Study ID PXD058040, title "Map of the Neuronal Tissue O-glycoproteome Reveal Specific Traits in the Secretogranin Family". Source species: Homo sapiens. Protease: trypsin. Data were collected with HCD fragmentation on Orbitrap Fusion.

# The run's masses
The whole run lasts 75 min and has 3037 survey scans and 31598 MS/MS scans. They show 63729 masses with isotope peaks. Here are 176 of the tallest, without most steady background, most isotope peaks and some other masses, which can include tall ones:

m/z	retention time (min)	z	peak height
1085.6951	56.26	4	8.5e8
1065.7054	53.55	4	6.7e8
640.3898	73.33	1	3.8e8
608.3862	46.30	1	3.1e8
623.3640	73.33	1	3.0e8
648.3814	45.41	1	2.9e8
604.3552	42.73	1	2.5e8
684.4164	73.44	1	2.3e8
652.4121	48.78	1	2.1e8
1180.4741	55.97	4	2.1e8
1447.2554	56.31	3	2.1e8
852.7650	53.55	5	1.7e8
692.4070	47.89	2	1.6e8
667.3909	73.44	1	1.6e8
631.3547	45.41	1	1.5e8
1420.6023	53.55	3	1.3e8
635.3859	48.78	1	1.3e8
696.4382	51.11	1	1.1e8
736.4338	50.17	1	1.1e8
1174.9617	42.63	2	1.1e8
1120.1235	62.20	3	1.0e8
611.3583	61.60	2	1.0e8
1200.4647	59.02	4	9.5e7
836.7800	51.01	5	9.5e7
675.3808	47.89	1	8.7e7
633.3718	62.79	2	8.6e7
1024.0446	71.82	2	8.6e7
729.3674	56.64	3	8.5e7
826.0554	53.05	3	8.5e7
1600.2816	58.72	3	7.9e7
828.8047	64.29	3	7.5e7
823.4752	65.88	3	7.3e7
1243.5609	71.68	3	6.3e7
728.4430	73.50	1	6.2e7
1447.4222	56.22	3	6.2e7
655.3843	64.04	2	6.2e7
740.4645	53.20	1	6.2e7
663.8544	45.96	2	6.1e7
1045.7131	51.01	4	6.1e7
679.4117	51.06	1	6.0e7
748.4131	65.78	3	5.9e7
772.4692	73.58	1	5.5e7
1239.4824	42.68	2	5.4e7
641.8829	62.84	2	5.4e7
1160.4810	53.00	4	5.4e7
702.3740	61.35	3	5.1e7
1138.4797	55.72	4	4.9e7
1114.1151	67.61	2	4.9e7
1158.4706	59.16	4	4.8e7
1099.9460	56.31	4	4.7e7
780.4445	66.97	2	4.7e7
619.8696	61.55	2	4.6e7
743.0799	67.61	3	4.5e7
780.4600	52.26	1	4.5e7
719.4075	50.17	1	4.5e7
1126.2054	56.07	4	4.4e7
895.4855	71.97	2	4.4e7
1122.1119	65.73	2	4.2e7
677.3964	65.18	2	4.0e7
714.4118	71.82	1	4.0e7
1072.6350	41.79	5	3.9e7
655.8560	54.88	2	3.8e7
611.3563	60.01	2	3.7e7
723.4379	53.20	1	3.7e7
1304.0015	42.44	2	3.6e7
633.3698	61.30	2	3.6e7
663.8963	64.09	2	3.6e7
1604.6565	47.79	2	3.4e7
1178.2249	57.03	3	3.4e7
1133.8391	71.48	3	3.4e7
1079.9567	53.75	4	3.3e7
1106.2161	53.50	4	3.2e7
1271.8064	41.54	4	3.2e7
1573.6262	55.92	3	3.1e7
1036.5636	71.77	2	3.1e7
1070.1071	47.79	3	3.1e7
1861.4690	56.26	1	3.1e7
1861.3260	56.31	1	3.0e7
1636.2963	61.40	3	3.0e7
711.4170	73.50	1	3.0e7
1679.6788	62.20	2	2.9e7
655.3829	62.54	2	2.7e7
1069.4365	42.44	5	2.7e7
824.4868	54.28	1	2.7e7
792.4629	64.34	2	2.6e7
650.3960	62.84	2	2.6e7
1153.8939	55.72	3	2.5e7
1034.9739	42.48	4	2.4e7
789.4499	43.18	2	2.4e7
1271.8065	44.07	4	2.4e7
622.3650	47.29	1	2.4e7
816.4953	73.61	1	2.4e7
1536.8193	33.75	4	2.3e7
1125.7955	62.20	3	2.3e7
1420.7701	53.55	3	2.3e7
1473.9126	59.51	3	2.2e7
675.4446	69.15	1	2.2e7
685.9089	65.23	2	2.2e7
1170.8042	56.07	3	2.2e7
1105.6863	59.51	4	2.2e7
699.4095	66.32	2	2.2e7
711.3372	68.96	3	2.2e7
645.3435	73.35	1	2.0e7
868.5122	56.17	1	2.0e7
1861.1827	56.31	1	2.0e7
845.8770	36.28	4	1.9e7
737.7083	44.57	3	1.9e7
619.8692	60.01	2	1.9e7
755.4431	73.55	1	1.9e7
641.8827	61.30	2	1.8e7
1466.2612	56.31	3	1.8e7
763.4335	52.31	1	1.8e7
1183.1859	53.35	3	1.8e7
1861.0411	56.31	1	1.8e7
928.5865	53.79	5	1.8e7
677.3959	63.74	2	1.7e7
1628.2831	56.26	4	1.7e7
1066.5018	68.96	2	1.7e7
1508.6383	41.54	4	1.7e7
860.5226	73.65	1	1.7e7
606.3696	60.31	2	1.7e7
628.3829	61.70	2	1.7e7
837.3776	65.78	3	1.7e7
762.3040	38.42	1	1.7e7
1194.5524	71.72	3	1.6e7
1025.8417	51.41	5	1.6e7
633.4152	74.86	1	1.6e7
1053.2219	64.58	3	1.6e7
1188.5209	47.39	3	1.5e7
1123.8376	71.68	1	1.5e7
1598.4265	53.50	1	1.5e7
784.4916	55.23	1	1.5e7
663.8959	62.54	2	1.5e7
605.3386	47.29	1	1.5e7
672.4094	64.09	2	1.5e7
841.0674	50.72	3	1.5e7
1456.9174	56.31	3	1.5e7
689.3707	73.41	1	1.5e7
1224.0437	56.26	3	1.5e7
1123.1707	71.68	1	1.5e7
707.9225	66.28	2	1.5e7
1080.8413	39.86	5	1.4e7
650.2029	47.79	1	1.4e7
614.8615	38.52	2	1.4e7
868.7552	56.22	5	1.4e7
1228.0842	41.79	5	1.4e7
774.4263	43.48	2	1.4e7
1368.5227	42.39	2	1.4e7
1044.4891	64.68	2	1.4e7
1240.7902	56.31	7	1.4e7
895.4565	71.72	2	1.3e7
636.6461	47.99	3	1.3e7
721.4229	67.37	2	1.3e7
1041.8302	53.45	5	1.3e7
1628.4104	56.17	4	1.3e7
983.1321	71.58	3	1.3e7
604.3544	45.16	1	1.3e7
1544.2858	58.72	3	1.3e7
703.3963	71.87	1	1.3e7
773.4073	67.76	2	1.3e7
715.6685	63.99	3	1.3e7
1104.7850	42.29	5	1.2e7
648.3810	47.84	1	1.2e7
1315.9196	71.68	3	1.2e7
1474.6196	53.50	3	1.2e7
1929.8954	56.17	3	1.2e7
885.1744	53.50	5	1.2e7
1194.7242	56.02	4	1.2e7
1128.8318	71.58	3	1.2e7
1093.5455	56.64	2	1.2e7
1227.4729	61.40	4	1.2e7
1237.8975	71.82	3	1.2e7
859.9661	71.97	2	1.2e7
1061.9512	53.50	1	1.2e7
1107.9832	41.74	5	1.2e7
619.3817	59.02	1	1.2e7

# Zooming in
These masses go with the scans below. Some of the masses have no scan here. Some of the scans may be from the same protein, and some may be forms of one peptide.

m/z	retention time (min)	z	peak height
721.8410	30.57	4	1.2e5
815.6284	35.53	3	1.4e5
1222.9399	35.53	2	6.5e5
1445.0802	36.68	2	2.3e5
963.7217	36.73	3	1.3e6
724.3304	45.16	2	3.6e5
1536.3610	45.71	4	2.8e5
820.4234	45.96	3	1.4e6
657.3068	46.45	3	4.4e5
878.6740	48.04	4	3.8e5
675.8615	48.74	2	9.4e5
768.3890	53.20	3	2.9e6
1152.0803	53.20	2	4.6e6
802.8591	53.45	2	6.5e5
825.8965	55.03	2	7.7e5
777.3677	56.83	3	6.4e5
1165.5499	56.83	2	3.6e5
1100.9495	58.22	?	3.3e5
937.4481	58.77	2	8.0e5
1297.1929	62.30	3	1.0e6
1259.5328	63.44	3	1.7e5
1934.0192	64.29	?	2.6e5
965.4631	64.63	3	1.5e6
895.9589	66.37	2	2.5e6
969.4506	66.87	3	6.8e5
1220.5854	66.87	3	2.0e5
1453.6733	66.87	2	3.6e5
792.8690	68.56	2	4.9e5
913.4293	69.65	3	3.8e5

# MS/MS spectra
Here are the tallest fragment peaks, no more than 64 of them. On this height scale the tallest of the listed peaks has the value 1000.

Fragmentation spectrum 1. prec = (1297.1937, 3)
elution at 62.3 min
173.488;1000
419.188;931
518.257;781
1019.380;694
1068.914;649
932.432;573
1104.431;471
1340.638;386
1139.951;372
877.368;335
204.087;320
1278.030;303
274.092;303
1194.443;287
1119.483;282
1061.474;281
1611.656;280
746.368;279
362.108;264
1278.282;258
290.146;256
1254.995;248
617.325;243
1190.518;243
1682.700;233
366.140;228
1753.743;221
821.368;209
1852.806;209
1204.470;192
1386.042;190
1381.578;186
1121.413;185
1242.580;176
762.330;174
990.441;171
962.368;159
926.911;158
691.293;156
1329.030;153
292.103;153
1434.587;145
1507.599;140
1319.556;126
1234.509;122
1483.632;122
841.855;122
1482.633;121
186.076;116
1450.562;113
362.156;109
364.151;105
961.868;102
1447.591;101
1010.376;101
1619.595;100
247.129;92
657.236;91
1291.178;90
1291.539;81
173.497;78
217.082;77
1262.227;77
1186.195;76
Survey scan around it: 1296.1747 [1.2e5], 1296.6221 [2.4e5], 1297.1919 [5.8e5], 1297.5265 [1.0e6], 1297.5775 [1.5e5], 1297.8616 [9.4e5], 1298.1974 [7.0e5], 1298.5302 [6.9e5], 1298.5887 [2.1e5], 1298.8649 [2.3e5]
Candidate sequences:
#1 SEFPTEADLEDFTEAAVDEDDEDEEEGEEVVEDR | 0.99
Assigned peaks: b2 (217.082), y2 (290.146), b3 (364.151), y3 (419.188), y4 (518.257), y5 (617.325), b6 (691.293), y6 (746.368), b7 (762.330), y8 (932.432), y16 2+ (961.868), y16 2+ iso1 (962.368), b9 (990.441), y17-H2O 2+ (1010.376), y17 2+ (1019.380), y9 (1061.474), y18 2+ (1068.914), y19 2+ (1104.431), b10 (1119.483), y20 2+ (1139.951), y10 (1190.518), y21 2+ (1204.470), b11 (1234.509), y22 2+ (1254.995), precursor-H2O 3+ (1291.178), y11 (1319.556), b12 (1381.578), y24 2+ (1386.042), y12 (1434.587), y25 2+ (1450.562), b13 (1482.633), b13 iso1 (1483.632), b14 (1611.656), b15 (1682.700), b16 (1753.743), b17 (1852.806)

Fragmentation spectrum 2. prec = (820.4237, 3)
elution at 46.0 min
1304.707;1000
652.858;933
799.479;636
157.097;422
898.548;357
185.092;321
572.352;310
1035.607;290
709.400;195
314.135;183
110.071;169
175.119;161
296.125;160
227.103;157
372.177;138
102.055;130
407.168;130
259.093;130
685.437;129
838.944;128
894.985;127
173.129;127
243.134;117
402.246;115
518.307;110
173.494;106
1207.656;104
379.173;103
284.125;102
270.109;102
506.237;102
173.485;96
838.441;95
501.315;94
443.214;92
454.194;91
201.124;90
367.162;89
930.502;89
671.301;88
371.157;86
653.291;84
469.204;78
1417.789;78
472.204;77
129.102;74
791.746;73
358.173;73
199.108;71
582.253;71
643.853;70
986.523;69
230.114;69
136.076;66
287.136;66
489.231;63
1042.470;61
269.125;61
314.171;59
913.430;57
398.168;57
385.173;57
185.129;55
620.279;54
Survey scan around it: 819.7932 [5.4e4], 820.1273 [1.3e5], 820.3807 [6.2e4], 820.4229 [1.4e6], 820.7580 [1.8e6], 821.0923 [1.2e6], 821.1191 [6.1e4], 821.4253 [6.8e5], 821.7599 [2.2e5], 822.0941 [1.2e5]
Candidate sequences:
#1 SPEGTQALEELPGDHVNIAVQVR | 0.99
Assigned peaks: imm. E (102.055), imm. H (110.071), a2 (157.097), y1 (175.119), b2 (185.092), internal AL (185.129), internal PE-CO (199.108), internal PE (227.103), internal TQ (230.114), internal LE (243.134), internal EE (259.093), internal GTQ-H2O (269.125), internal PGD (270.109), internal PEG (284.125), internal GTQ (287.136), b3-H2O (296.125), b3 (314.135), internal ALE (314.171), internal GTQA (358.173), b4 (371.157), internal LEE (372.177), internal PEGT (385.173), y3 (402.246), internal PGDH (407.168), internal ALEE (443.214), b5-H2O (454.194), b5 (472.204), y4 (501.315), internal PGDHV (506.237), y9 2+ (518.307), y5 (572.352), b6-H2O (582.253), internal PGDHVN (620.279), y12-H2O 2+ (643.853), y12 2+ (652.858), b7-H2O (653.291), b7 (671.301), y6 (685.437), y13 2+ (709.400), y7 (799.479), y15 2+ (838.441), y15 2+ iso1 (838.944), y16 2+ (894.985), y8 (898.548), b9 (913.430), y17 2+ (930.502), y9 (1035.607), b10 (1042.470), y11 (1207.656), y12 (1304.707), y13 (1417.789)

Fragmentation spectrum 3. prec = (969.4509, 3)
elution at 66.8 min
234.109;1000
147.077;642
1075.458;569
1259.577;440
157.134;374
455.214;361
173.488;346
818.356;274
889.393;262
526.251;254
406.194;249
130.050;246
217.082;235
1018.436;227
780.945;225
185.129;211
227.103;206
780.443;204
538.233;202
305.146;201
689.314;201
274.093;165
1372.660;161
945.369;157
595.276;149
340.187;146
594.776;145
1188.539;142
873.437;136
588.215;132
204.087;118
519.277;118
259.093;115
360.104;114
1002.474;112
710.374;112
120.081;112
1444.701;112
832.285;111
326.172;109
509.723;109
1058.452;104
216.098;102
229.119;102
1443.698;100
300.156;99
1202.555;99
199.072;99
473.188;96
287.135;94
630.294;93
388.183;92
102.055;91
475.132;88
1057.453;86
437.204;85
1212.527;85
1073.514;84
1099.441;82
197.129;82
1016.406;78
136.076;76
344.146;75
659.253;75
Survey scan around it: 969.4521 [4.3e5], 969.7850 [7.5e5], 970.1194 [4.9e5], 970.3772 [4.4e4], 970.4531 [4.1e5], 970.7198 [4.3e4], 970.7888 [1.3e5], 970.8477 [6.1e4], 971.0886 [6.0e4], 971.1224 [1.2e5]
Candidate sequences:
#1 AIPELDAYEAEGLALDDEDVEELTASQ | 0.98
Assigned peaks: imm. E (102.055), y1-NH3 (130.050), imm. Y (136.076), y1 (147.077), a2 (157.134), b2 (185.129), y2-H2O (216.098), y2-NH3 (217.082), internal PE (227.103), internal LD (229.119), y2 (234.109), internal EE (259.093), y3-H2O (287.135), internal LDA (300.156), y3 (305.146), internal IPE (340.187), internal LDD (344.146), internal DDE (360.104), y4-H2O (388.183), y4 (406.194), internal PELD (455.214), internal LDDE (473.188), internal DDED (475.132), y5 (519.277), internal PELDA (526.251), internal PELDAY (689.314), b7 (710.374), b8 (873.437), b9 (1002.474), b10 (1073.514), b11 (1202.555), b12 (1259.577), b13 (1372.660), b14 (1443.698), b14 iso1 (1444.701)

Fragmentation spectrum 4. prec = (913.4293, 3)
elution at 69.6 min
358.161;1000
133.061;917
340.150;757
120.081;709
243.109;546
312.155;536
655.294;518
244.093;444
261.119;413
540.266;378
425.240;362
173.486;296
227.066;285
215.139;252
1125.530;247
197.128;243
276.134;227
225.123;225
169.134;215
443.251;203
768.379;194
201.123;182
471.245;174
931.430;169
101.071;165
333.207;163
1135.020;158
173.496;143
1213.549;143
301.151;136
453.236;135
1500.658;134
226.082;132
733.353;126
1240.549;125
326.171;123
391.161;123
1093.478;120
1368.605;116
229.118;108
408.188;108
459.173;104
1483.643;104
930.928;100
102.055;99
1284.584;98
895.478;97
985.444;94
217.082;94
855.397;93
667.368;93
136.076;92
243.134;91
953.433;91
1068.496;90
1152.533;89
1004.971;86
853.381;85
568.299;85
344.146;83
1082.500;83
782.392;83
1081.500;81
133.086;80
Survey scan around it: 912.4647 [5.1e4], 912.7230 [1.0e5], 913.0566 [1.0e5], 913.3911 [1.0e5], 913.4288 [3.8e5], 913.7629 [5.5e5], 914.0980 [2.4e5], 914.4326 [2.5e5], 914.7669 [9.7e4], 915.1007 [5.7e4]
Candidate sequences:
#1 ELDLPVDLDDISEADLDHPDLFQN | 0.99
Assigned peaks: imm. Q (101.071), a1 (102.055), imm. F (120.081), y1 (133.061), internal PV-CO (169.134), internal PV (197.128), internal IS (201.123), a2 (215.139), internal SE (217.082), b2-H2O (225.123), internal LD (229.118), y2-H2O (243.109), b2 (243.134), y2-NH3 (244.093), y2 (261.119), internal FQ (276.134), internal PVD (312.155), internal DLP (326.171), b3-H2O (340.150), internal DLD (344.146), b3 (358.161), y3-NH3 (391.161), y3 (408.188), internal DLPV (425.240), a4 (443.251), b4-H2O (453.236), internal DLDD (459.173), b4 (471.245), internal PVDLD (540.266), b5 (568.299), internal PVDLDD (655.294), b6 (667.368), y6 (733.353), b7 (782.392), y7-NH3 (853.381), b8 (895.478), y8 (985.444), y9-NH3 (1081.500), y9-NH3 iso1 (1082.500), b10 (1125.530), y10 (1213.549), y11 (1284.584), y13-NH3 (1483.643), y13 (1500.658)

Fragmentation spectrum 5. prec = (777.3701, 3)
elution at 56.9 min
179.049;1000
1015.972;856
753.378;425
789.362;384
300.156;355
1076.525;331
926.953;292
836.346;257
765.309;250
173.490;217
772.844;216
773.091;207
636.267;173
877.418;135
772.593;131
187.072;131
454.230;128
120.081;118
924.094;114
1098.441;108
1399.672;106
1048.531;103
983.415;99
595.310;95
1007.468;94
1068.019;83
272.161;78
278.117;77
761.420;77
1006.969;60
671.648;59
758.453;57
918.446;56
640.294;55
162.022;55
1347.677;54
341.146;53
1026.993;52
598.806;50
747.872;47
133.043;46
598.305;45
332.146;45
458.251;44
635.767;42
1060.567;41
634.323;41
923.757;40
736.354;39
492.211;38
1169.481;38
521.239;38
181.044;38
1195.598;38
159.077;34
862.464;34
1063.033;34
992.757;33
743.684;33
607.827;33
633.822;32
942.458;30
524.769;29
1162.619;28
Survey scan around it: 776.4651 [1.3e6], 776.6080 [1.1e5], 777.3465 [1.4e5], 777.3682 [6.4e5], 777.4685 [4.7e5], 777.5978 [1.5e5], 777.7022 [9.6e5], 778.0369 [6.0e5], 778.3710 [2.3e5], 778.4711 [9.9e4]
Candidate sequences:
#1 DAIPENLPPLTADFAEDKDVC[+57.0215] | 0.99
Assigned peaks: imm. F (120.081), imm. C(cam) (133.043), a2 (159.077), y1 (179.049), b2 (187.072), a3 (272.161), y2 (278.117), b3 (300.156), internal PEN (341.146), internal IPEN (454.230), y8 2+ (492.211), y4 (521.239), internal PPLTAD (595.310), y11 2+ (635.767), y5 (636.267), b6 (640.294), b7-NH3 (736.354), b7 (753.378), y6 (765.309), y14 2+ (789.362), y7 (836.346), y8 (983.415), y18-H2O 2+ (1006.969), y18-NH3 2+ (1007.468), y18 2+ (1015.972), b19 2+ (1026.993), b10 (1060.567), b20-NH3 2+ (1068.019), b20 2+ (1076.525), y9 (1098.441), y10 (1169.481), b13 (1347.677)

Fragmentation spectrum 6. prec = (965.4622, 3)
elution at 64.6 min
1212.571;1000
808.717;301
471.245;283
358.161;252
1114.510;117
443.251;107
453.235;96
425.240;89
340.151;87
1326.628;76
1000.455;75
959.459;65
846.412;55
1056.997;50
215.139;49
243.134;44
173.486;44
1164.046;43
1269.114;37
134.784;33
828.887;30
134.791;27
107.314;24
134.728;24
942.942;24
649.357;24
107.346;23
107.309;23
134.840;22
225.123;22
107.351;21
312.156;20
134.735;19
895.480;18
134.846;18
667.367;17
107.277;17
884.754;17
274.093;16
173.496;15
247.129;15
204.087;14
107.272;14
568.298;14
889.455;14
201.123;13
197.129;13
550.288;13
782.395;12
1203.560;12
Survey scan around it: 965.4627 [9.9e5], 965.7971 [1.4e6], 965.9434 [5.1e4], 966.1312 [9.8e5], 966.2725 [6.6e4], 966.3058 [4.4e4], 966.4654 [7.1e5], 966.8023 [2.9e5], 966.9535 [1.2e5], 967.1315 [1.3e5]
Against scan 4, this peptide measures about 156.10 Da heavier. Recurring here: that scan's b2, b3, b4, b5, b6, b7 and b8. Moved by the same mass: scan 4's y6 to 889.455 (y7 here).
Candidate sequences:
#1 ELDLPVDLDDISEADLDHPDLFQNR | 0.90
Assigned peaks: internal PV (197.129), internal IS (201.123), a2 (215.139), b2-H2O (225.123), b2 (243.134), internal PVD (312.156), b3-H2O (340.151), b3 (358.161), internal DLPV (425.240), a4 (443.251), b4-H2O (453.235), b4 (471.245), b5-H2O (550.288), b5 (568.298), b6-H2O (649.357), b6 (667.367), b7 (782.395), y14 2+ (828.887), y22 3+ (846.412), y23 3+ (884.754), y7 (889.455), b8 (895.480), y16 2+ (942.942), precursor-H2O 3+ (959.459), y17 2+ (1000.455), y18 2+ (1056.997), y19 2+ (1114.510), y20 2+ (1164.046), y21-H2O 2+ (1203.560), y21 2+ (1212.571), y22 2+ (1269.114), y23 2+ (1326.628)

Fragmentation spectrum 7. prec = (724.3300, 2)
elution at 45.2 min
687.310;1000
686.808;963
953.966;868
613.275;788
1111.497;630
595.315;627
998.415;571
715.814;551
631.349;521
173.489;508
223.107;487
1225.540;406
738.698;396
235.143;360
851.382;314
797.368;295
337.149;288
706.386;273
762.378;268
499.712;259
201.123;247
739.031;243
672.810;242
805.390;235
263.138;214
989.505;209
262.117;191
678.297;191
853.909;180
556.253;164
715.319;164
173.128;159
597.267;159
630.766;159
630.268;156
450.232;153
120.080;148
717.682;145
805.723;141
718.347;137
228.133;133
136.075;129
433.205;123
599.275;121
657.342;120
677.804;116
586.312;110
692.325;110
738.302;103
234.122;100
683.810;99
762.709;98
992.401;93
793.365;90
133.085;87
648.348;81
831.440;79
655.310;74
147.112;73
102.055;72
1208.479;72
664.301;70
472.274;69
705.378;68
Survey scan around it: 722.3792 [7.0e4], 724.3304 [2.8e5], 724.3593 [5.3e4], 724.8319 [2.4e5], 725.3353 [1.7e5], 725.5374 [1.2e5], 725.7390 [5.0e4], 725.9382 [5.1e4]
Candidate sequences:
#1 IHDGEADIM[+15.9949]INFG | 0.99
Assigned peaks: imm. E (102.055), imm. F (120.080), y2 (223.107), internal IN (228.133), internal NF-CO (234.122), internal NF (262.117), y3 (337.149), y4-NH3 (433.205), y4 (450.232), b9 2+ (499.712), b10 2+ (556.253), y5 (597.267), b11 2+ (613.275), b12-H2O 2+ (677.804), b12-NH3 2+ (678.297), b12 2+ (686.808), b12 2+ iso1 (687.310), precursor-CH4SO 2+ (692.325), precursor-H2O 2+ (715.319), precursor-NH3 2+ (715.814), b7 (738.302), b8 (851.382), b9 (998.415), b10 (1111.497), b11 (1225.540)

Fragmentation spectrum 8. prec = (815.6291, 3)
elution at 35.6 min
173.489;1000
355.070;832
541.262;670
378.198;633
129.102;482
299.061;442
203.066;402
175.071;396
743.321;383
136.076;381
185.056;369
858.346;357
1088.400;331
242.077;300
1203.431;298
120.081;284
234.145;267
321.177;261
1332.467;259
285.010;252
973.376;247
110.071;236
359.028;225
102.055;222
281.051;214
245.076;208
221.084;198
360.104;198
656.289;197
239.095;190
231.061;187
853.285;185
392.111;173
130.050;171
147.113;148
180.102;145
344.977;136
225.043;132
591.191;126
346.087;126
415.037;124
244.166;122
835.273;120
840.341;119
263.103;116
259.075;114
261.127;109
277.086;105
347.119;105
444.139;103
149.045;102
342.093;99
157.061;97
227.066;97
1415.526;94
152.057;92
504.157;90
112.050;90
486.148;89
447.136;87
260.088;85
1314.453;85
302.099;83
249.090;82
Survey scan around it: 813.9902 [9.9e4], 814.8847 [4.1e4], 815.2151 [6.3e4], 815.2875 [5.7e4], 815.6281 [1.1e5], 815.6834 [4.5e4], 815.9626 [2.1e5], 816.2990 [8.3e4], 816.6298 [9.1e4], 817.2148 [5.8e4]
Candidate sequences:
#1 DSGSDEDFLM[+15.9949]EDDDDSDYGSSK | 0.99
Assigned peaks: imm. E (102.055), imm. F (120.081), y1-H2O (129.102), imm. Y (136.076), y1 (147.113), a2 (175.071), b2-H2O (185.056), b2 (203.066), internal DE-H2O (227.066), internal DD (231.061), y2 (234.145), b3-H2O (242.077), internal DE (245.076), internal M[+15.9949]E-CO (249.090), internal M[+15.9949]E-H2O (259.075), b3 (260.088), internal LM[+15.9949] (261.127), internal DF (263.103), internal M[+15.9949]E (277.086), y3 (321.177), internal DED-H2O (342.093), internal DDD (346.087), b4 (347.119), internal DED (360.104), y4 (378.198), internal M[+15.9949]ED (392.111), b5-H2O (444.139), internal SDED (447.136), y5 (541.262), b6 (591.191), y6 (656.289), y7 (743.321), b8-H2O (835.273), y8-H2O (840.341), b8 (853.285), y8 (858.346), y9 (973.376), y10 (1088.400), y11 (1203.431), y12-H2O (1314.453), y12 (1332.467)

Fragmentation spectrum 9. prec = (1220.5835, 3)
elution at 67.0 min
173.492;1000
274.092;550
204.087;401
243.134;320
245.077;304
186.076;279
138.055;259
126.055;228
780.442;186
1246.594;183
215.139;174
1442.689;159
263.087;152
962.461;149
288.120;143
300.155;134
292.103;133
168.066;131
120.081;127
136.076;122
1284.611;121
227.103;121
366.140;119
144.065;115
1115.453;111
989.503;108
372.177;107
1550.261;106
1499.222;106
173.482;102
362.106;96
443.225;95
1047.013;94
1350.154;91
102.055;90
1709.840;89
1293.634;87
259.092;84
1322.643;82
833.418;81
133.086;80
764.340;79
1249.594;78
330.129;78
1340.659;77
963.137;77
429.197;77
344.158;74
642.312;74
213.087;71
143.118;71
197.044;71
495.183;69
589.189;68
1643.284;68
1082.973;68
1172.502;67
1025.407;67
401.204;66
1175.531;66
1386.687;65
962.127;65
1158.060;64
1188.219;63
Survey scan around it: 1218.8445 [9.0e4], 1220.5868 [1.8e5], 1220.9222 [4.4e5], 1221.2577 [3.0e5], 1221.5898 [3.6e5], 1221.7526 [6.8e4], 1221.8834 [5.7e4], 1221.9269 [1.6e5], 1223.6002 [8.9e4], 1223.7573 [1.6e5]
Candidate sequences:
#1 LEEAQAYLAAGQHDLVPHYYVESIADLTEGLED | 0.90
Assigned peaks: imm. E (102.055), imm. Y (136.076), a2 (215.139), b2 (243.134), y2-H2O (245.077), y2 (263.087), internal TEG (288.120), internal IAD (300.155), internal EEA (330.129), b3 (372.177), internal ESIA (401.204), internal EGLE (429.197), b6 (642.312), b9 (989.503), b22 2+ (1249.594), b23-NH3 2+ (1284.611), b24-H2O 2+ (1340.659), b26 2+ (1442.689), b27 2+ (1499.222), b16 (1709.840)

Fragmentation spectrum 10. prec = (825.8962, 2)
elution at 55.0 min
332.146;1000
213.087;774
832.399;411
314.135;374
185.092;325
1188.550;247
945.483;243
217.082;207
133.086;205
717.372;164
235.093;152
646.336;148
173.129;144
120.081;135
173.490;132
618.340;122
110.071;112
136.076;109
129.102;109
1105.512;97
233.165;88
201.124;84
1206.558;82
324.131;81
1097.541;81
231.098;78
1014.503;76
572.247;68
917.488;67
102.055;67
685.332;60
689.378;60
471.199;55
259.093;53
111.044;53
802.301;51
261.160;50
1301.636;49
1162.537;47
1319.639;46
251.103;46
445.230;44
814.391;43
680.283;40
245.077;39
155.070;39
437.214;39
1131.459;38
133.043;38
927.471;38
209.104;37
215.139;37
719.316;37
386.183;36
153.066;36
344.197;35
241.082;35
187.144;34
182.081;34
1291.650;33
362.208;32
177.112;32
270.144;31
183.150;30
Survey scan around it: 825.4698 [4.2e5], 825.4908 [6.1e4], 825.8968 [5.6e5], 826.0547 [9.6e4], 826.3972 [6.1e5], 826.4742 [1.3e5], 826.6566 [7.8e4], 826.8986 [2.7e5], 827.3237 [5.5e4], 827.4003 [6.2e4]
Candidate sequences:
#1 LFTFHADIC[+57.0215]TLPDT | 0.99
Assigned peaks: y1-H2O (102.055), imm. H (110.071), imm. F (120.081), imm. C(cam) (133.043), internal PD-CO (185.092), internal TL-CO (187.144), internal HA (209.104), internal PD (213.087), internal TL (215.139), y2-H2O (217.082), a2 (233.165), y2 (235.093), b2 (261.160), y3-H2O (314.135), internal HAD (324.131), y3 (332.146), b3-H2O (344.197), b3 (362.208), internal TFH (386.183), internal HADI (437.214), y4 (445.230), internal FHAD (471.199), a5 (618.340), b5 (646.336), a6 (689.378), b6 (717.372), b7-H2O (814.391), b7 (832.399), a8 (917.488), b8-H2O (927.471), b8 (945.483), b9 (1105.512), b10-H2O (1188.550), b10 (1206.558), a11 (1291.650), b11-H2O (1301.636), b11 (1319.639)

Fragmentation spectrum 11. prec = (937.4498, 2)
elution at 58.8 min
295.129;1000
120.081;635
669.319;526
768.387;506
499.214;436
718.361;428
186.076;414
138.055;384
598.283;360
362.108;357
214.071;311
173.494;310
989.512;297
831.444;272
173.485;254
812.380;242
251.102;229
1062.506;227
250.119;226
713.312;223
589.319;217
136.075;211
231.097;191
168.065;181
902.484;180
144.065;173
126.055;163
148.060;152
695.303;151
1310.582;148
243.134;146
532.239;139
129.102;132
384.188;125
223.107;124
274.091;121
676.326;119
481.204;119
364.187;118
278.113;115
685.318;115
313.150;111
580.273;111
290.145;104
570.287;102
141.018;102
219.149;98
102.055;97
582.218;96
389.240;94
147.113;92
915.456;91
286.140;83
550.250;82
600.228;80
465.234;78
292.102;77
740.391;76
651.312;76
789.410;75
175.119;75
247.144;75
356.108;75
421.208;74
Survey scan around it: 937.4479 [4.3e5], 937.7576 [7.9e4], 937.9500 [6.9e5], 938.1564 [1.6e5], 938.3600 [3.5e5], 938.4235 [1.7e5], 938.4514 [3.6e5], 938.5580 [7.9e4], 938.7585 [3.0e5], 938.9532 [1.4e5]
Candidate sequences:
#1 SYIEGYVPSQADVAVFE | 0.98
Assigned peaks: imm. E (102.055), imm. F (120.081), imm. Y (136.075), y1 (148.060), a2 (223.107), b2 (251.102), internal ADV (286.140), y2 (295.129), internal PSQ (313.150), b3 (364.187), internal PSQA (384.188), y4 (465.234), internal PSQAD (499.214), b5-H2O (532.239), b5 (550.250), internal PSQADV (598.283), a6 (685.318), b6-H2O (695.303), b6 (713.312), b7 (812.380), y10 (1062.506), b12 (1310.582)

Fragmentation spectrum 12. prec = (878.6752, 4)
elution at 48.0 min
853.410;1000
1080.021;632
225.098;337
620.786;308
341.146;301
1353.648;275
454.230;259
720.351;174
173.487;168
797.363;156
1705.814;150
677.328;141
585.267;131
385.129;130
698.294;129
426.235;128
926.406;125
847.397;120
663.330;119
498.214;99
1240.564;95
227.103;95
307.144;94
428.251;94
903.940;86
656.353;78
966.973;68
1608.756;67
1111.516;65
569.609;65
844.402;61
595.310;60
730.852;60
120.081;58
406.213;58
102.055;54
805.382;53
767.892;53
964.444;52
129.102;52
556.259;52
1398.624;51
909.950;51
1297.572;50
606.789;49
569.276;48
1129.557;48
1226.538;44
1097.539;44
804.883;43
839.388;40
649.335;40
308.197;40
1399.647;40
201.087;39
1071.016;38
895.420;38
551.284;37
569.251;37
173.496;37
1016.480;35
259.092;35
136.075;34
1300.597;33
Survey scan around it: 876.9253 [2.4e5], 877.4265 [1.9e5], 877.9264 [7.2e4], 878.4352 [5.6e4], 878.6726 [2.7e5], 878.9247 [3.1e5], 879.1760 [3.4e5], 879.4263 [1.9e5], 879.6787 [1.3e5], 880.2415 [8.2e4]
Candidate sequences:
#1 SHC[+57.0215]IAEVEKDAIPENLPPLTADFAEDKDVC[+57.0215]K | 0.99
Assigned peaks: imm. E (102.055), imm. F (120.081), y1-H2O (129.102), internal AE (201.087), b2 (225.098), internal PE (227.103), y2 (307.144), internal LPP (308.197), internal PEN (341.146), b3 (385.129), y3 (406.213), internal KDAI (428.251), internal IPEN (454.230), b4 (498.214), internal PENLP (551.284), y9 2+ (556.259), b5 (569.251), y15 3+ (569.276), y15 3+ iso1 (569.609), b10 2+ (585.267), internal PPLTAD (595.310), b11 2+ (620.786), y5 (649.335), b12 2+ (677.328), b6 (698.294), y19 3+ (720.351), b7 (797.363), y14 2+ (804.883), y14 2+ iso1 (805.382), y15-H2O 2+ (844.402), b15 2+ (847.397), y15 2+ (853.410), b16-NH3 2+ (895.420), b16 2+ (903.940), y16 2+ (909.950), b8 (926.406), y8 (964.444), y17 2+ (966.973), y19-H2O 2+ (1071.016), y19 2+ (1080.021), y9 (1111.516), y10 (1226.538), b11 (1240.564), y11 (1297.572), b12 (1353.648), y12 (1398.624), y14 (1608.756), y15 (1705.814)

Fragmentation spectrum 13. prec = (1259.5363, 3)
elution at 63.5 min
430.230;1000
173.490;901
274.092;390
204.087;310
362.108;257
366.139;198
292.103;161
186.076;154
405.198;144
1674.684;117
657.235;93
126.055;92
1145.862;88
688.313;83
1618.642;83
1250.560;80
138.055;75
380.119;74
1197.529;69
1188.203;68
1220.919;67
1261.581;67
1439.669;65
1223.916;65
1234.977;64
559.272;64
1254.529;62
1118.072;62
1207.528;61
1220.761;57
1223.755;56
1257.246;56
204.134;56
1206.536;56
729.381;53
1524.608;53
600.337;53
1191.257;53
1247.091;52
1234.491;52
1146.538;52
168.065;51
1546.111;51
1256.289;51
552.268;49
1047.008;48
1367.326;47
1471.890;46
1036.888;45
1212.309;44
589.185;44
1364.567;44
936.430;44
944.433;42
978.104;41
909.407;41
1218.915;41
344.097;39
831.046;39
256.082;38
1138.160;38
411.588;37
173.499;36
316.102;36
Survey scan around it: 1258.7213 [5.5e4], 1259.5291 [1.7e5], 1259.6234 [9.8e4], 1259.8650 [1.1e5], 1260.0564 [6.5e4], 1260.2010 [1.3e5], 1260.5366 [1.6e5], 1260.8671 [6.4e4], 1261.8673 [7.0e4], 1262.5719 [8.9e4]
Candidate sequences:
#1 SSGDVLETFNFLENADDSDEDEENDM[+15.9949]IEGIPEGK | 0.90
Assigned peaks: y2 (204.134), y4 (430.230), b6 (559.272), y6 (600.337), b7 (688.313), y7 (729.381), b9 (936.430), b13 (1439.669)

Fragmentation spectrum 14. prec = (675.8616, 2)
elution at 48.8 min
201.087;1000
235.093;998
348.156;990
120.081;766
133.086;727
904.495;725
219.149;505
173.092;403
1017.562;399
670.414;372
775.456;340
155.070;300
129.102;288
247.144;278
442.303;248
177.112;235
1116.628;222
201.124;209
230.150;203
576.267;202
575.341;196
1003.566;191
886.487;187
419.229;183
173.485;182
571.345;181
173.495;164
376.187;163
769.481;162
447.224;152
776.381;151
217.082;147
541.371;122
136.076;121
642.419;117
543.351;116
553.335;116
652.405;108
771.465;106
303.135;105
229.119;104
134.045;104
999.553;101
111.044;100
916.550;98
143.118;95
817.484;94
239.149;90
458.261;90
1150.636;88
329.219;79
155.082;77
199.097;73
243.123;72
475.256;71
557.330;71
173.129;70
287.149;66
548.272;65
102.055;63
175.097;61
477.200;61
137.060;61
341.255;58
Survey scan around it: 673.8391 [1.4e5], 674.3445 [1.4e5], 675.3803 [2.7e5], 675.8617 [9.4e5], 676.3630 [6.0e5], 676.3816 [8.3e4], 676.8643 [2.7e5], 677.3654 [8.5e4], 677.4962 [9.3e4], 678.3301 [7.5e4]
Candidate sequences:
#1 AEFVEVTKLVTD | 0.99
Assigned peaks: imm. E (102.055), imm. F (120.081), y1 (134.045), a2 (173.092), internal VT-CO (173.129), b2 (201.087), internal VT (201.124), y2-H2O (217.082), internal FV-CO (219.149), internal VE (229.119), internal TK (230.150), y2 (235.093), internal FV (247.144), internal VTK (329.219), internal KLV (341.255), b3 (348.156), internal EFV (376.187), a4 (419.229), internal VTKL (442.303), b4 (447.224), internal EVTK (458.261), internal FVEV (475.256), a5 (548.272), y5-H2O (557.330), y5 (575.341), b5 (576.267), y7 (775.456), b7 (776.381), y8-H2O (886.487), b9-H2O (999.553), y9 (1003.566), b9 (1017.562), b10 (1116.628), y10 (1150.636)

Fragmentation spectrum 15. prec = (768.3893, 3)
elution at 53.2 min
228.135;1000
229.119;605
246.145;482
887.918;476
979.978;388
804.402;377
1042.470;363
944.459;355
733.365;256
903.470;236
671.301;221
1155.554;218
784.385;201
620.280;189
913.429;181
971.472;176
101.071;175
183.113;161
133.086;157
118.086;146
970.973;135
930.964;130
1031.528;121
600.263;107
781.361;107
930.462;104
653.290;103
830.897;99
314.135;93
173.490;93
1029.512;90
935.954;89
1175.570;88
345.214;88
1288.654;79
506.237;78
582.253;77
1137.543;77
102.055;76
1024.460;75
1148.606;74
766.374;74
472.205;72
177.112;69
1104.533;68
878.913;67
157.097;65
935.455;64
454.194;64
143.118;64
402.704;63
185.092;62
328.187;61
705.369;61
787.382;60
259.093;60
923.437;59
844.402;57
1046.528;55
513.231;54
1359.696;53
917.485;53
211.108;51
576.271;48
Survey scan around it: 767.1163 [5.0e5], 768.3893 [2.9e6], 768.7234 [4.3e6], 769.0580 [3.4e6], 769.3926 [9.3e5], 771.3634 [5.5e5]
Compared with scan 2, this peptide measures about 156.10 Da lighter. Recurring here: that scan's b2, b3, b5, b7, b9 and b10. Shifted by that mass: scan 2's y3 to 246.145 (y2 here), y4 to 345.214 (y3 here), y12 to 1148.606 (y11 here).
Candidate sequences:
#1 SPEGTQALEELPGDHVNIAVQV | 0.99
Assigned peaks: imm. Q (101.071), imm. E (102.055), y1 (118.086), a2 (157.097), b2 (185.092), y2-H2O (228.135), y2-NH3 (229.119), y2 (246.145), internal EE (259.093), b3 (314.135), y3-NH3 (328.187), y3 (345.214), b5-H2O (454.194), b5 (472.205), internal PGDHV (506.237), internal PEGTQ (513.231), b6-H2O (582.253), b6 (600.263), internal PGDHVN (620.280), b7-H2O (653.290), b7 (671.301), b8-H2O (766.374), b15 2+ (781.361), b8 (784.385), b16 2+ (830.897), b17-H2O 2+ (878.913), b17 2+ (887.918), b9 (913.429), b18-H2O 2+ (935.455), b18-NH3 2+ (935.954), b18 2+ (944.459), b19-H2O 2+ (970.973), b19-NH3 2+ (971.472), b19 2+ (979.978), b10-H2O (1024.460), b20 2+ (1029.512), b10 (1042.470), b11-H2O (1137.543), y11 (1148.606), b11 (1155.554)

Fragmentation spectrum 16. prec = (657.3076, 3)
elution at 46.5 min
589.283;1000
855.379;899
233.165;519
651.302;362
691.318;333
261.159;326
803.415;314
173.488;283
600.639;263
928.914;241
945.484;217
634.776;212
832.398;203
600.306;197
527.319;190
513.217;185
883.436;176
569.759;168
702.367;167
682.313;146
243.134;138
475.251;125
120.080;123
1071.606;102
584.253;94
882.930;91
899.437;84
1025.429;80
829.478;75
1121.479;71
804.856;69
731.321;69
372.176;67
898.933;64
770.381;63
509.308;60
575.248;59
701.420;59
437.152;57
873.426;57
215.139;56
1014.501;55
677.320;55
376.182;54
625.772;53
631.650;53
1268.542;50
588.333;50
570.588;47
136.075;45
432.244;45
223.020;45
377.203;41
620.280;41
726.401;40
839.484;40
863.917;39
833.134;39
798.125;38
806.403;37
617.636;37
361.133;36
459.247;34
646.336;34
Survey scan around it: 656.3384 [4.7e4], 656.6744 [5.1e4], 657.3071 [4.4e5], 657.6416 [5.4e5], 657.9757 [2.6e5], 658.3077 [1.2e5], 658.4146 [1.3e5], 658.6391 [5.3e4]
Against scan 10, this peptide measures about 319.12 Da heavier. Shared peaks include that scan's b2, b5, b7 and b8.
Candidate sequences:
#1 LFTFHADIC[+119.0041]TLPDTEK | 0.90
Assigned peaks: imm. F (120.080), internal TL (215.139), a2 (233.165), b2 (261.159), y3 (377.203), internal IC[+119.0041]T (437.152), y8 2+ (513.217), y9 2+ (569.759), y14 3+ (570.588), b9-H2O 2+ (575.248), b9 2+ (584.253), y5 (589.283), b10-H2O 2+ (625.772), b10 2+ (634.776), b5 (646.336), precursor-H2O 3+ (651.302), b11-H2O 2+ (682.313), b11 2+ (691.318), y6 (702.367), y12 2+ (731.321), y7 (803.415), y13 2+ (804.856), b7 (832.398), y14 2+ (855.379), y15 2+ (928.914), b8 (945.484), y8 (1025.429), y9-NH3 (1121.479), b10 (1268.542)

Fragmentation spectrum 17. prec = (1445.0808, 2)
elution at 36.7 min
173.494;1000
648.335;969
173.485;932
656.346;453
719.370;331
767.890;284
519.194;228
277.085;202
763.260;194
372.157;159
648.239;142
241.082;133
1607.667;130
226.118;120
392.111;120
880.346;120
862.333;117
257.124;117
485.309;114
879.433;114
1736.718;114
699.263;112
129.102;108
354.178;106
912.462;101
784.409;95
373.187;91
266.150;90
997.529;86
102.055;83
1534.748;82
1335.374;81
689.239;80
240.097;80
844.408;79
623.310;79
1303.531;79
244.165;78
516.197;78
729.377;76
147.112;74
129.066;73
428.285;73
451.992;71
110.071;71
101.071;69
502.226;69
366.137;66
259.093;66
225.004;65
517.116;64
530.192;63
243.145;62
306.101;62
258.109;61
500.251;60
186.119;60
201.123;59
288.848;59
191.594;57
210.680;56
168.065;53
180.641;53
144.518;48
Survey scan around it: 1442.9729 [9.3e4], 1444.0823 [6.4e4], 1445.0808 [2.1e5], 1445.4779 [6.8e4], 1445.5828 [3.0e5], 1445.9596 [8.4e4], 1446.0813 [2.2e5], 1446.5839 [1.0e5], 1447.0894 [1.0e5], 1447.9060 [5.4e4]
Candidate sequences:
#1 EM[+15.9949]LM[+15.9949]EDVGSEEEQEEEDEAPFQEK | 0.90
Assigned peaks: imm. Q (101.071), a1 (102.055), y1-H2O (129.102), y1 (147.112), b2 (277.085), b3-H2O (372.157), internal PFQ (373.187), internal M[+15.9949]ED (392.111), internal PFQE (502.226), internal EEEQ (516.197), b4-H2O (519.194), b5-H2O (648.239), y5 (648.335), y6 (719.370), b6-H2O (763.260), b7-H2O (862.333), b7 (880.346), y13 (1607.667), y14 (1736.718)

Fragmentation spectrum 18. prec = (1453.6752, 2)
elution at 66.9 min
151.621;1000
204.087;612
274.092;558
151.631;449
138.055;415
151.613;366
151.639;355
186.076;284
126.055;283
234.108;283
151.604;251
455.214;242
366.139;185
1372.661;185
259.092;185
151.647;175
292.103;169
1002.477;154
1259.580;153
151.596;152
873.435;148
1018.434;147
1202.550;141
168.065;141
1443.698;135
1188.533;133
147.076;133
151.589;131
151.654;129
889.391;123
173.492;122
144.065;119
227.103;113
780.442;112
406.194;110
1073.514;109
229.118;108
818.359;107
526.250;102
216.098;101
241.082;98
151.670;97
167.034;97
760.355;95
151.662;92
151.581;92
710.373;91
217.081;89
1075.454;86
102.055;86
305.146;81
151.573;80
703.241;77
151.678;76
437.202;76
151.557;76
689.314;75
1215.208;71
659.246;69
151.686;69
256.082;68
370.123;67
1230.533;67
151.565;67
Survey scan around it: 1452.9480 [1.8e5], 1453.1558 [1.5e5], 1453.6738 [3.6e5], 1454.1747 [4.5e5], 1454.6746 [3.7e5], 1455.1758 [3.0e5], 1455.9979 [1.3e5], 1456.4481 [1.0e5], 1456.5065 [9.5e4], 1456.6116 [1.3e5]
Same neutral mass as scan 3, in a different charge state and at about the same time. Recurring here: scan 3's b11, b12, b13, b14, y1, y2, y3 and y4.
Candidate sequences:
#1 AIPELDAYEAEGLALDDEDVEELTASQ | 0.90
Assigned peaks: imm. E (102.055), y1 (147.076), y2-H2O (216.098), y2-NH3 (217.081), y2 (234.108), y3 (305.146), y4 (406.194), b7 (710.373), b8 (873.435), b9 (1002.477), b10 (1073.514), b11 (1202.550), b12 (1259.580), b13 (1372.661), b14 (1443.698)

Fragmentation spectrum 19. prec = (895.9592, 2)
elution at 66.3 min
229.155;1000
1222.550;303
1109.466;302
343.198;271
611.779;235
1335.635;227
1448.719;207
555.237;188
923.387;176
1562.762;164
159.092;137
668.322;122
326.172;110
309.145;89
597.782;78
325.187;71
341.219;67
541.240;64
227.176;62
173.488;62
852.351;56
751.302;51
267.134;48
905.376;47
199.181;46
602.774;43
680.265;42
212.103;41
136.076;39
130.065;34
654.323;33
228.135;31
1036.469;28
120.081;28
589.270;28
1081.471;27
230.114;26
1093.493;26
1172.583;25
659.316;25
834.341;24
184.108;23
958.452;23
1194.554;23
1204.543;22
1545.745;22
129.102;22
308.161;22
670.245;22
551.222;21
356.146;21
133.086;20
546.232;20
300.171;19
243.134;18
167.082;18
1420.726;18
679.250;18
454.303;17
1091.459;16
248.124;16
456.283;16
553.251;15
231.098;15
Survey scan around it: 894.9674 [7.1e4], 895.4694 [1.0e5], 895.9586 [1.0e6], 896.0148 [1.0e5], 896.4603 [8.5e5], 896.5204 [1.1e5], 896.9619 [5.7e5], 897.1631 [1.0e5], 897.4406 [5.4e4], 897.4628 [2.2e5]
Candidate sequences:
#1 GGPSDHEATAWILINPL | 0.99
Assigned peaks: imm. W (159.092), a3 (184.108), internal IL-CO (199.181), b3 (212.103), internal IL (227.176), internal IN (228.135), y2 (229.155), internal WI (300.171), y3-H2O (325.187), y3-NH3 (326.172), internal LIN (341.219), y3 (343.198), internal ILIN (454.303), y4 (456.283), b11-H2O 2+ (546.232), b6 (551.222), b11 2+ (555.237), b12-H2O 2+ (602.774), b12 2+ (611.779), b13-H2O 2+ (659.316), b13 2+ (668.322), b7 (680.265), b8 (751.302), b9-H2O (834.341), b9 (852.351), b10-H2O (905.376), b10 (923.387), a11 (1081.471), b11-H2O (1091.459), b11 (1109.466), a12 (1194.554), b12-H2O (1204.543), b12 (1222.550), b13 (1335.635), a14 (1420.726), b14 (1448.719), b15-NH3 (1545.745), b15 (1562.762)

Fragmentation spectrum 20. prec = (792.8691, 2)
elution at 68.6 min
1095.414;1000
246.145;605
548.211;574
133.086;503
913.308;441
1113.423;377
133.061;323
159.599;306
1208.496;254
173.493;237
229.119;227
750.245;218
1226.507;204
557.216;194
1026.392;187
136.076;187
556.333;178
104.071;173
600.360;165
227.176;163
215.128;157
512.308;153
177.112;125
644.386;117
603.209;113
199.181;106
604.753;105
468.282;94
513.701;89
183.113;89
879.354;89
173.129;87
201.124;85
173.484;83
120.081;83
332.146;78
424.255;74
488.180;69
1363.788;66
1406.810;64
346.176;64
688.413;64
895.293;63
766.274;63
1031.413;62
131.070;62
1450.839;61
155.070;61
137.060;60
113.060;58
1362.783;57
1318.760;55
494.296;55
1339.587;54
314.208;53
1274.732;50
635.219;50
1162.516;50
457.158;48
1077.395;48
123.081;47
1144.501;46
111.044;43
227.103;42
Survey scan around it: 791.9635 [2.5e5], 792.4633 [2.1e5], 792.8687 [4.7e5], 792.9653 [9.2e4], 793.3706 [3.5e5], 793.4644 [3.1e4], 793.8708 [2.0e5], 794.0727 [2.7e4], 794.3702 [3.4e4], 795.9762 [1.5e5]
Candidate sequences:
#1 M[+15.9949]PC[+57.0215]TEDYLSLILN | 0.98
Assigned peaks: y1 (133.061), imm. Y (136.076), internal LS-CO (173.129), internal LS-H2O (183.113), internal LI-CO (199.181), internal LS (201.124), internal LI (227.176), y2-NH3 (229.119), y2 (246.145), internal LSL (314.208), internal PC[+57.0215]TE (488.180), internal PC[+57.0215]TED (603.209), b5 (635.219), b6 (750.245), internal PC[+57.0215]TEDY (766.274), b7-H2O (895.293), b7 (913.308), b8 (1026.392), b9-H2O (1095.414), b9 (1113.423), b10-CH4SO (1162.516), b10-H2O (1208.496), b10 (1226.507), b11 (1339.587)

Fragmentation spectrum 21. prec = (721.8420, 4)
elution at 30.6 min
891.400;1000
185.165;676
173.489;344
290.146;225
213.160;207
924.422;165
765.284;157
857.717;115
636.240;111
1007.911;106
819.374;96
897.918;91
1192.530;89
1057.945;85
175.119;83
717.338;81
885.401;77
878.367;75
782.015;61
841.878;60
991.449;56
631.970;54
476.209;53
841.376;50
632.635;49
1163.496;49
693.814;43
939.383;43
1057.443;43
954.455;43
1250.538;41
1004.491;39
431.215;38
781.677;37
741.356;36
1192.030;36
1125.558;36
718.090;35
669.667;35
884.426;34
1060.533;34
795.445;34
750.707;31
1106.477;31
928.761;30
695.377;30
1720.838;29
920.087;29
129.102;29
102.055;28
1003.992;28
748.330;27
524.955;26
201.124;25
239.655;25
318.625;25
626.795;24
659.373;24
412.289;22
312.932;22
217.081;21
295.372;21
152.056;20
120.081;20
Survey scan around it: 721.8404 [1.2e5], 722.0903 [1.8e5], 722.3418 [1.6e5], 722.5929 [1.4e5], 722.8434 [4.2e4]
Candidate sequences:
#1 LVTDLTKVHKEC[+57.0215]C[+57.0215]HGDLLEC[+57.0215]ADDR | 0.99
Assigned peaks: imm. E (102.055), y1 (175.119), a2 (185.165), internal VT (201.124), b2 (213.160), internal TD (217.081), y2 (290.146), y5 2+ (318.625), internal TDLT (431.215), y4 (476.209), b16 3+ (631.970), y5 (636.240), b17 3+ (669.667), precursor-H2O 4+ (717.338), y6 (765.284), y19 3+ (781.677), y19 3+ iso1 (782.015), y20 3+ (819.374), y21 3+ (857.717), y7 (878.367), y22 3+ (891.400), y23 3+ (924.422), y15 2+ (939.383), y8 (991.449), b17 2+ (1003.992), b17 2+ iso1 (1004.491), y16 2+ (1007.911), y17 2+ (1057.443), y17 2+ iso1 (1057.945), b18 2+ (1060.533), y9 (1106.477), y10 (1163.496)

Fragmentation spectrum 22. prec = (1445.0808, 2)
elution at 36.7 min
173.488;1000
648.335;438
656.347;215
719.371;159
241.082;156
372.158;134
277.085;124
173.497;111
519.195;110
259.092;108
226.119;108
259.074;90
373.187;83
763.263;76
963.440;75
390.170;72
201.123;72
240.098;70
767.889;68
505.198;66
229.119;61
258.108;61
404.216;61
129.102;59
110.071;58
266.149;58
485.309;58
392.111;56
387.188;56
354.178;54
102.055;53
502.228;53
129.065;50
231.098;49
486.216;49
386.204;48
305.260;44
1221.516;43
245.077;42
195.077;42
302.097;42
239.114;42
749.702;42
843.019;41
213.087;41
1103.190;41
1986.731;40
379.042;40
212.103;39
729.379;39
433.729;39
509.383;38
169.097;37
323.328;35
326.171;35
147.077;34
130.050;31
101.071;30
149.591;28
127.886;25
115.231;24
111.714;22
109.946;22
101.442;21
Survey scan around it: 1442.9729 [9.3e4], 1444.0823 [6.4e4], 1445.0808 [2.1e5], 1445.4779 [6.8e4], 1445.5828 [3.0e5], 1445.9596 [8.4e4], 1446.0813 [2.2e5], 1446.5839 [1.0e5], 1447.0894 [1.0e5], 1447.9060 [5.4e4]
The same precursor as scan 17 and at about the same time. The peaks in common include scan 17's b2, y5 and y6.
Candidate sequences:
#1 EM[+15.9949]LM[+15.9949]EDVGSEEEQEEEDEAPFQEK | 0.90
Assigned peaks: imm. Q (101.071), a1 (102.055), y1-H2O (129.102), b2-CH4SO (213.087), b2-H2O (259.074), b2 (277.085), b3-CH4SO (326.171), b3-H2O (372.158), internal PFQ (373.187), y3-H2O (386.204), y3-NH3 (387.188), b3 (390.170), internal M[+15.9949]ED (392.111), y3 (404.216), internal PFQE (502.228), internal LM[+15.9949]ED (505.198), b4-H2O (519.195), y5 (648.335), y6 (719.371), b6-H2O (763.263), y8 (963.440), y10 (1221.516)

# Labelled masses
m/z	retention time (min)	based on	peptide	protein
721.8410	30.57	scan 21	LVTDLTKVHKEC[+57.0215]C[+57.0215]HGDLLEC[+57.0215]ADDR	ALB of Bos taurus, a contaminant
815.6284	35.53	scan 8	DSGSDEDFLM[+15.9949]EDDDDSDYGSSK	NUCKS1
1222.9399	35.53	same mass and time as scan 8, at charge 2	DSGSDEDFLM[+15.9949]EDDDDSDYGSSK	NUCKS1
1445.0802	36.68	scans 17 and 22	EM[+15.9949]LM[+15.9949]EDVGSEEEQEEEDEAPFQEK	NUCKS1
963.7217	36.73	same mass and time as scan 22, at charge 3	EM[+15.9949]LM[+15.9949]EDVGSEEEQEEEDEAPFQEK	NUCKS1
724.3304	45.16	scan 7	IHDGEADIM[+15.9949]INFG	MMP2
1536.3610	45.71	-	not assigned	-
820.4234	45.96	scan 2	SPEGTQALEELPGDHVNIAVQVR	IGFBPL1
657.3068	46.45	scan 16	LFTFHADIC[+119.0041]TLPDTEK	ALB of Bos taurus, a contaminant
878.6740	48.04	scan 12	SHC[+57.0215]IAEVEKDAIPENLPPLTADFAEDKDVC[+57.0215]K	ALB of Bos taurus, a contaminant
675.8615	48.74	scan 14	AEFVEVTKLVTD	ALB of Bos taurus, a contaminant
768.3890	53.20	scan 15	SPEGTQALEELPGDHVNIAVQV	IGFBPL1
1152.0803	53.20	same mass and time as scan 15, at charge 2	SPEGTQALEELPGDHVNIAVQV	IGFBPL1
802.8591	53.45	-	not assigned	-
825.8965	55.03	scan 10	LFTFHADIC[+57.0215]TLPDT	ALB of Bos taurus, a contaminant
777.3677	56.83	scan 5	DAIPENLPPLTADFAEDKDVC[+57.0215]	ALB of Bos taurus, a contaminant
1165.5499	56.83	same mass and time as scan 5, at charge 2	DAIPENLPPLTADFAEDKDVC[+57.0215]	ALB of Bos taurus, a contaminant
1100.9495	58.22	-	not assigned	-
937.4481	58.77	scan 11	SYIEGYVPSQADVAVFE	EEF1B2
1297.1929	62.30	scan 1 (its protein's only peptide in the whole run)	SEFPTEADLEDFTEAAVDEDDEDEEEGEEVVEDR	APLP2 (rests on one peptide)
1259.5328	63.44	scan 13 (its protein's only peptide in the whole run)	SSGDVLETFNFLENADDSDEDEENDM[+15.9949]IEGIPEGK	STRN3 (rests on one peptide)
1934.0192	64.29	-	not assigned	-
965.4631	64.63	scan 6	ELDLPVDLDDISEADLDHPDLFQNR	SCG2
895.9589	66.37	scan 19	GGPSDHEATAWILINPL	IGFBPL1
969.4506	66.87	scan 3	AIPELDAYEAEGLALDDEDVEELTASQ	MCM2
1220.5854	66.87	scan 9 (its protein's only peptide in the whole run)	LEEAQAYLAAGQHDLVPHYYVESIADLTEGLED	BARGIN (or a close relative) (rests on one peptide)
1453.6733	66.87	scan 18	AIPELDAYEAEGLALDDEDVEELTASQ	MCM2
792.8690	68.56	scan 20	M[+15.9949]PC[+57.0215]TEDYLSLILN	ALB of Bos taurus, a contaminant
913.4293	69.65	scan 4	ELDLPVDLDDISEADLDHPDLFQN	SCG2

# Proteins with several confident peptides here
- Scans 2, 15 and 19: 3 peptides of Insulin-like growth factor-binding protein-like 1 (IGFBPL1, Q8WX77). These scans cover residues 194-233 of its 278 residues.
- Scans 4 and 6: 2 peptides of Secretogranin-2 (SCG2, P13521). These scans cover residues 384-408 of its 617 residues.
- Scans 5, 10, 12, 14, 16, 20 and 21: 7 peptides of Albumin (ALB, P02769, Bos taurus), a common contaminant. These scans cover residues 249-280, 310-340, 469-481 and 529-544 of its 607 residues.
- Scans 8, 17 and 22: 2 peptides of Nuclear ubiquitous casein and cyclin-dependent kinase substrate 1 (NUCKS1, Q9H1E3). These scans cover residues 105-150 of its 243 residues.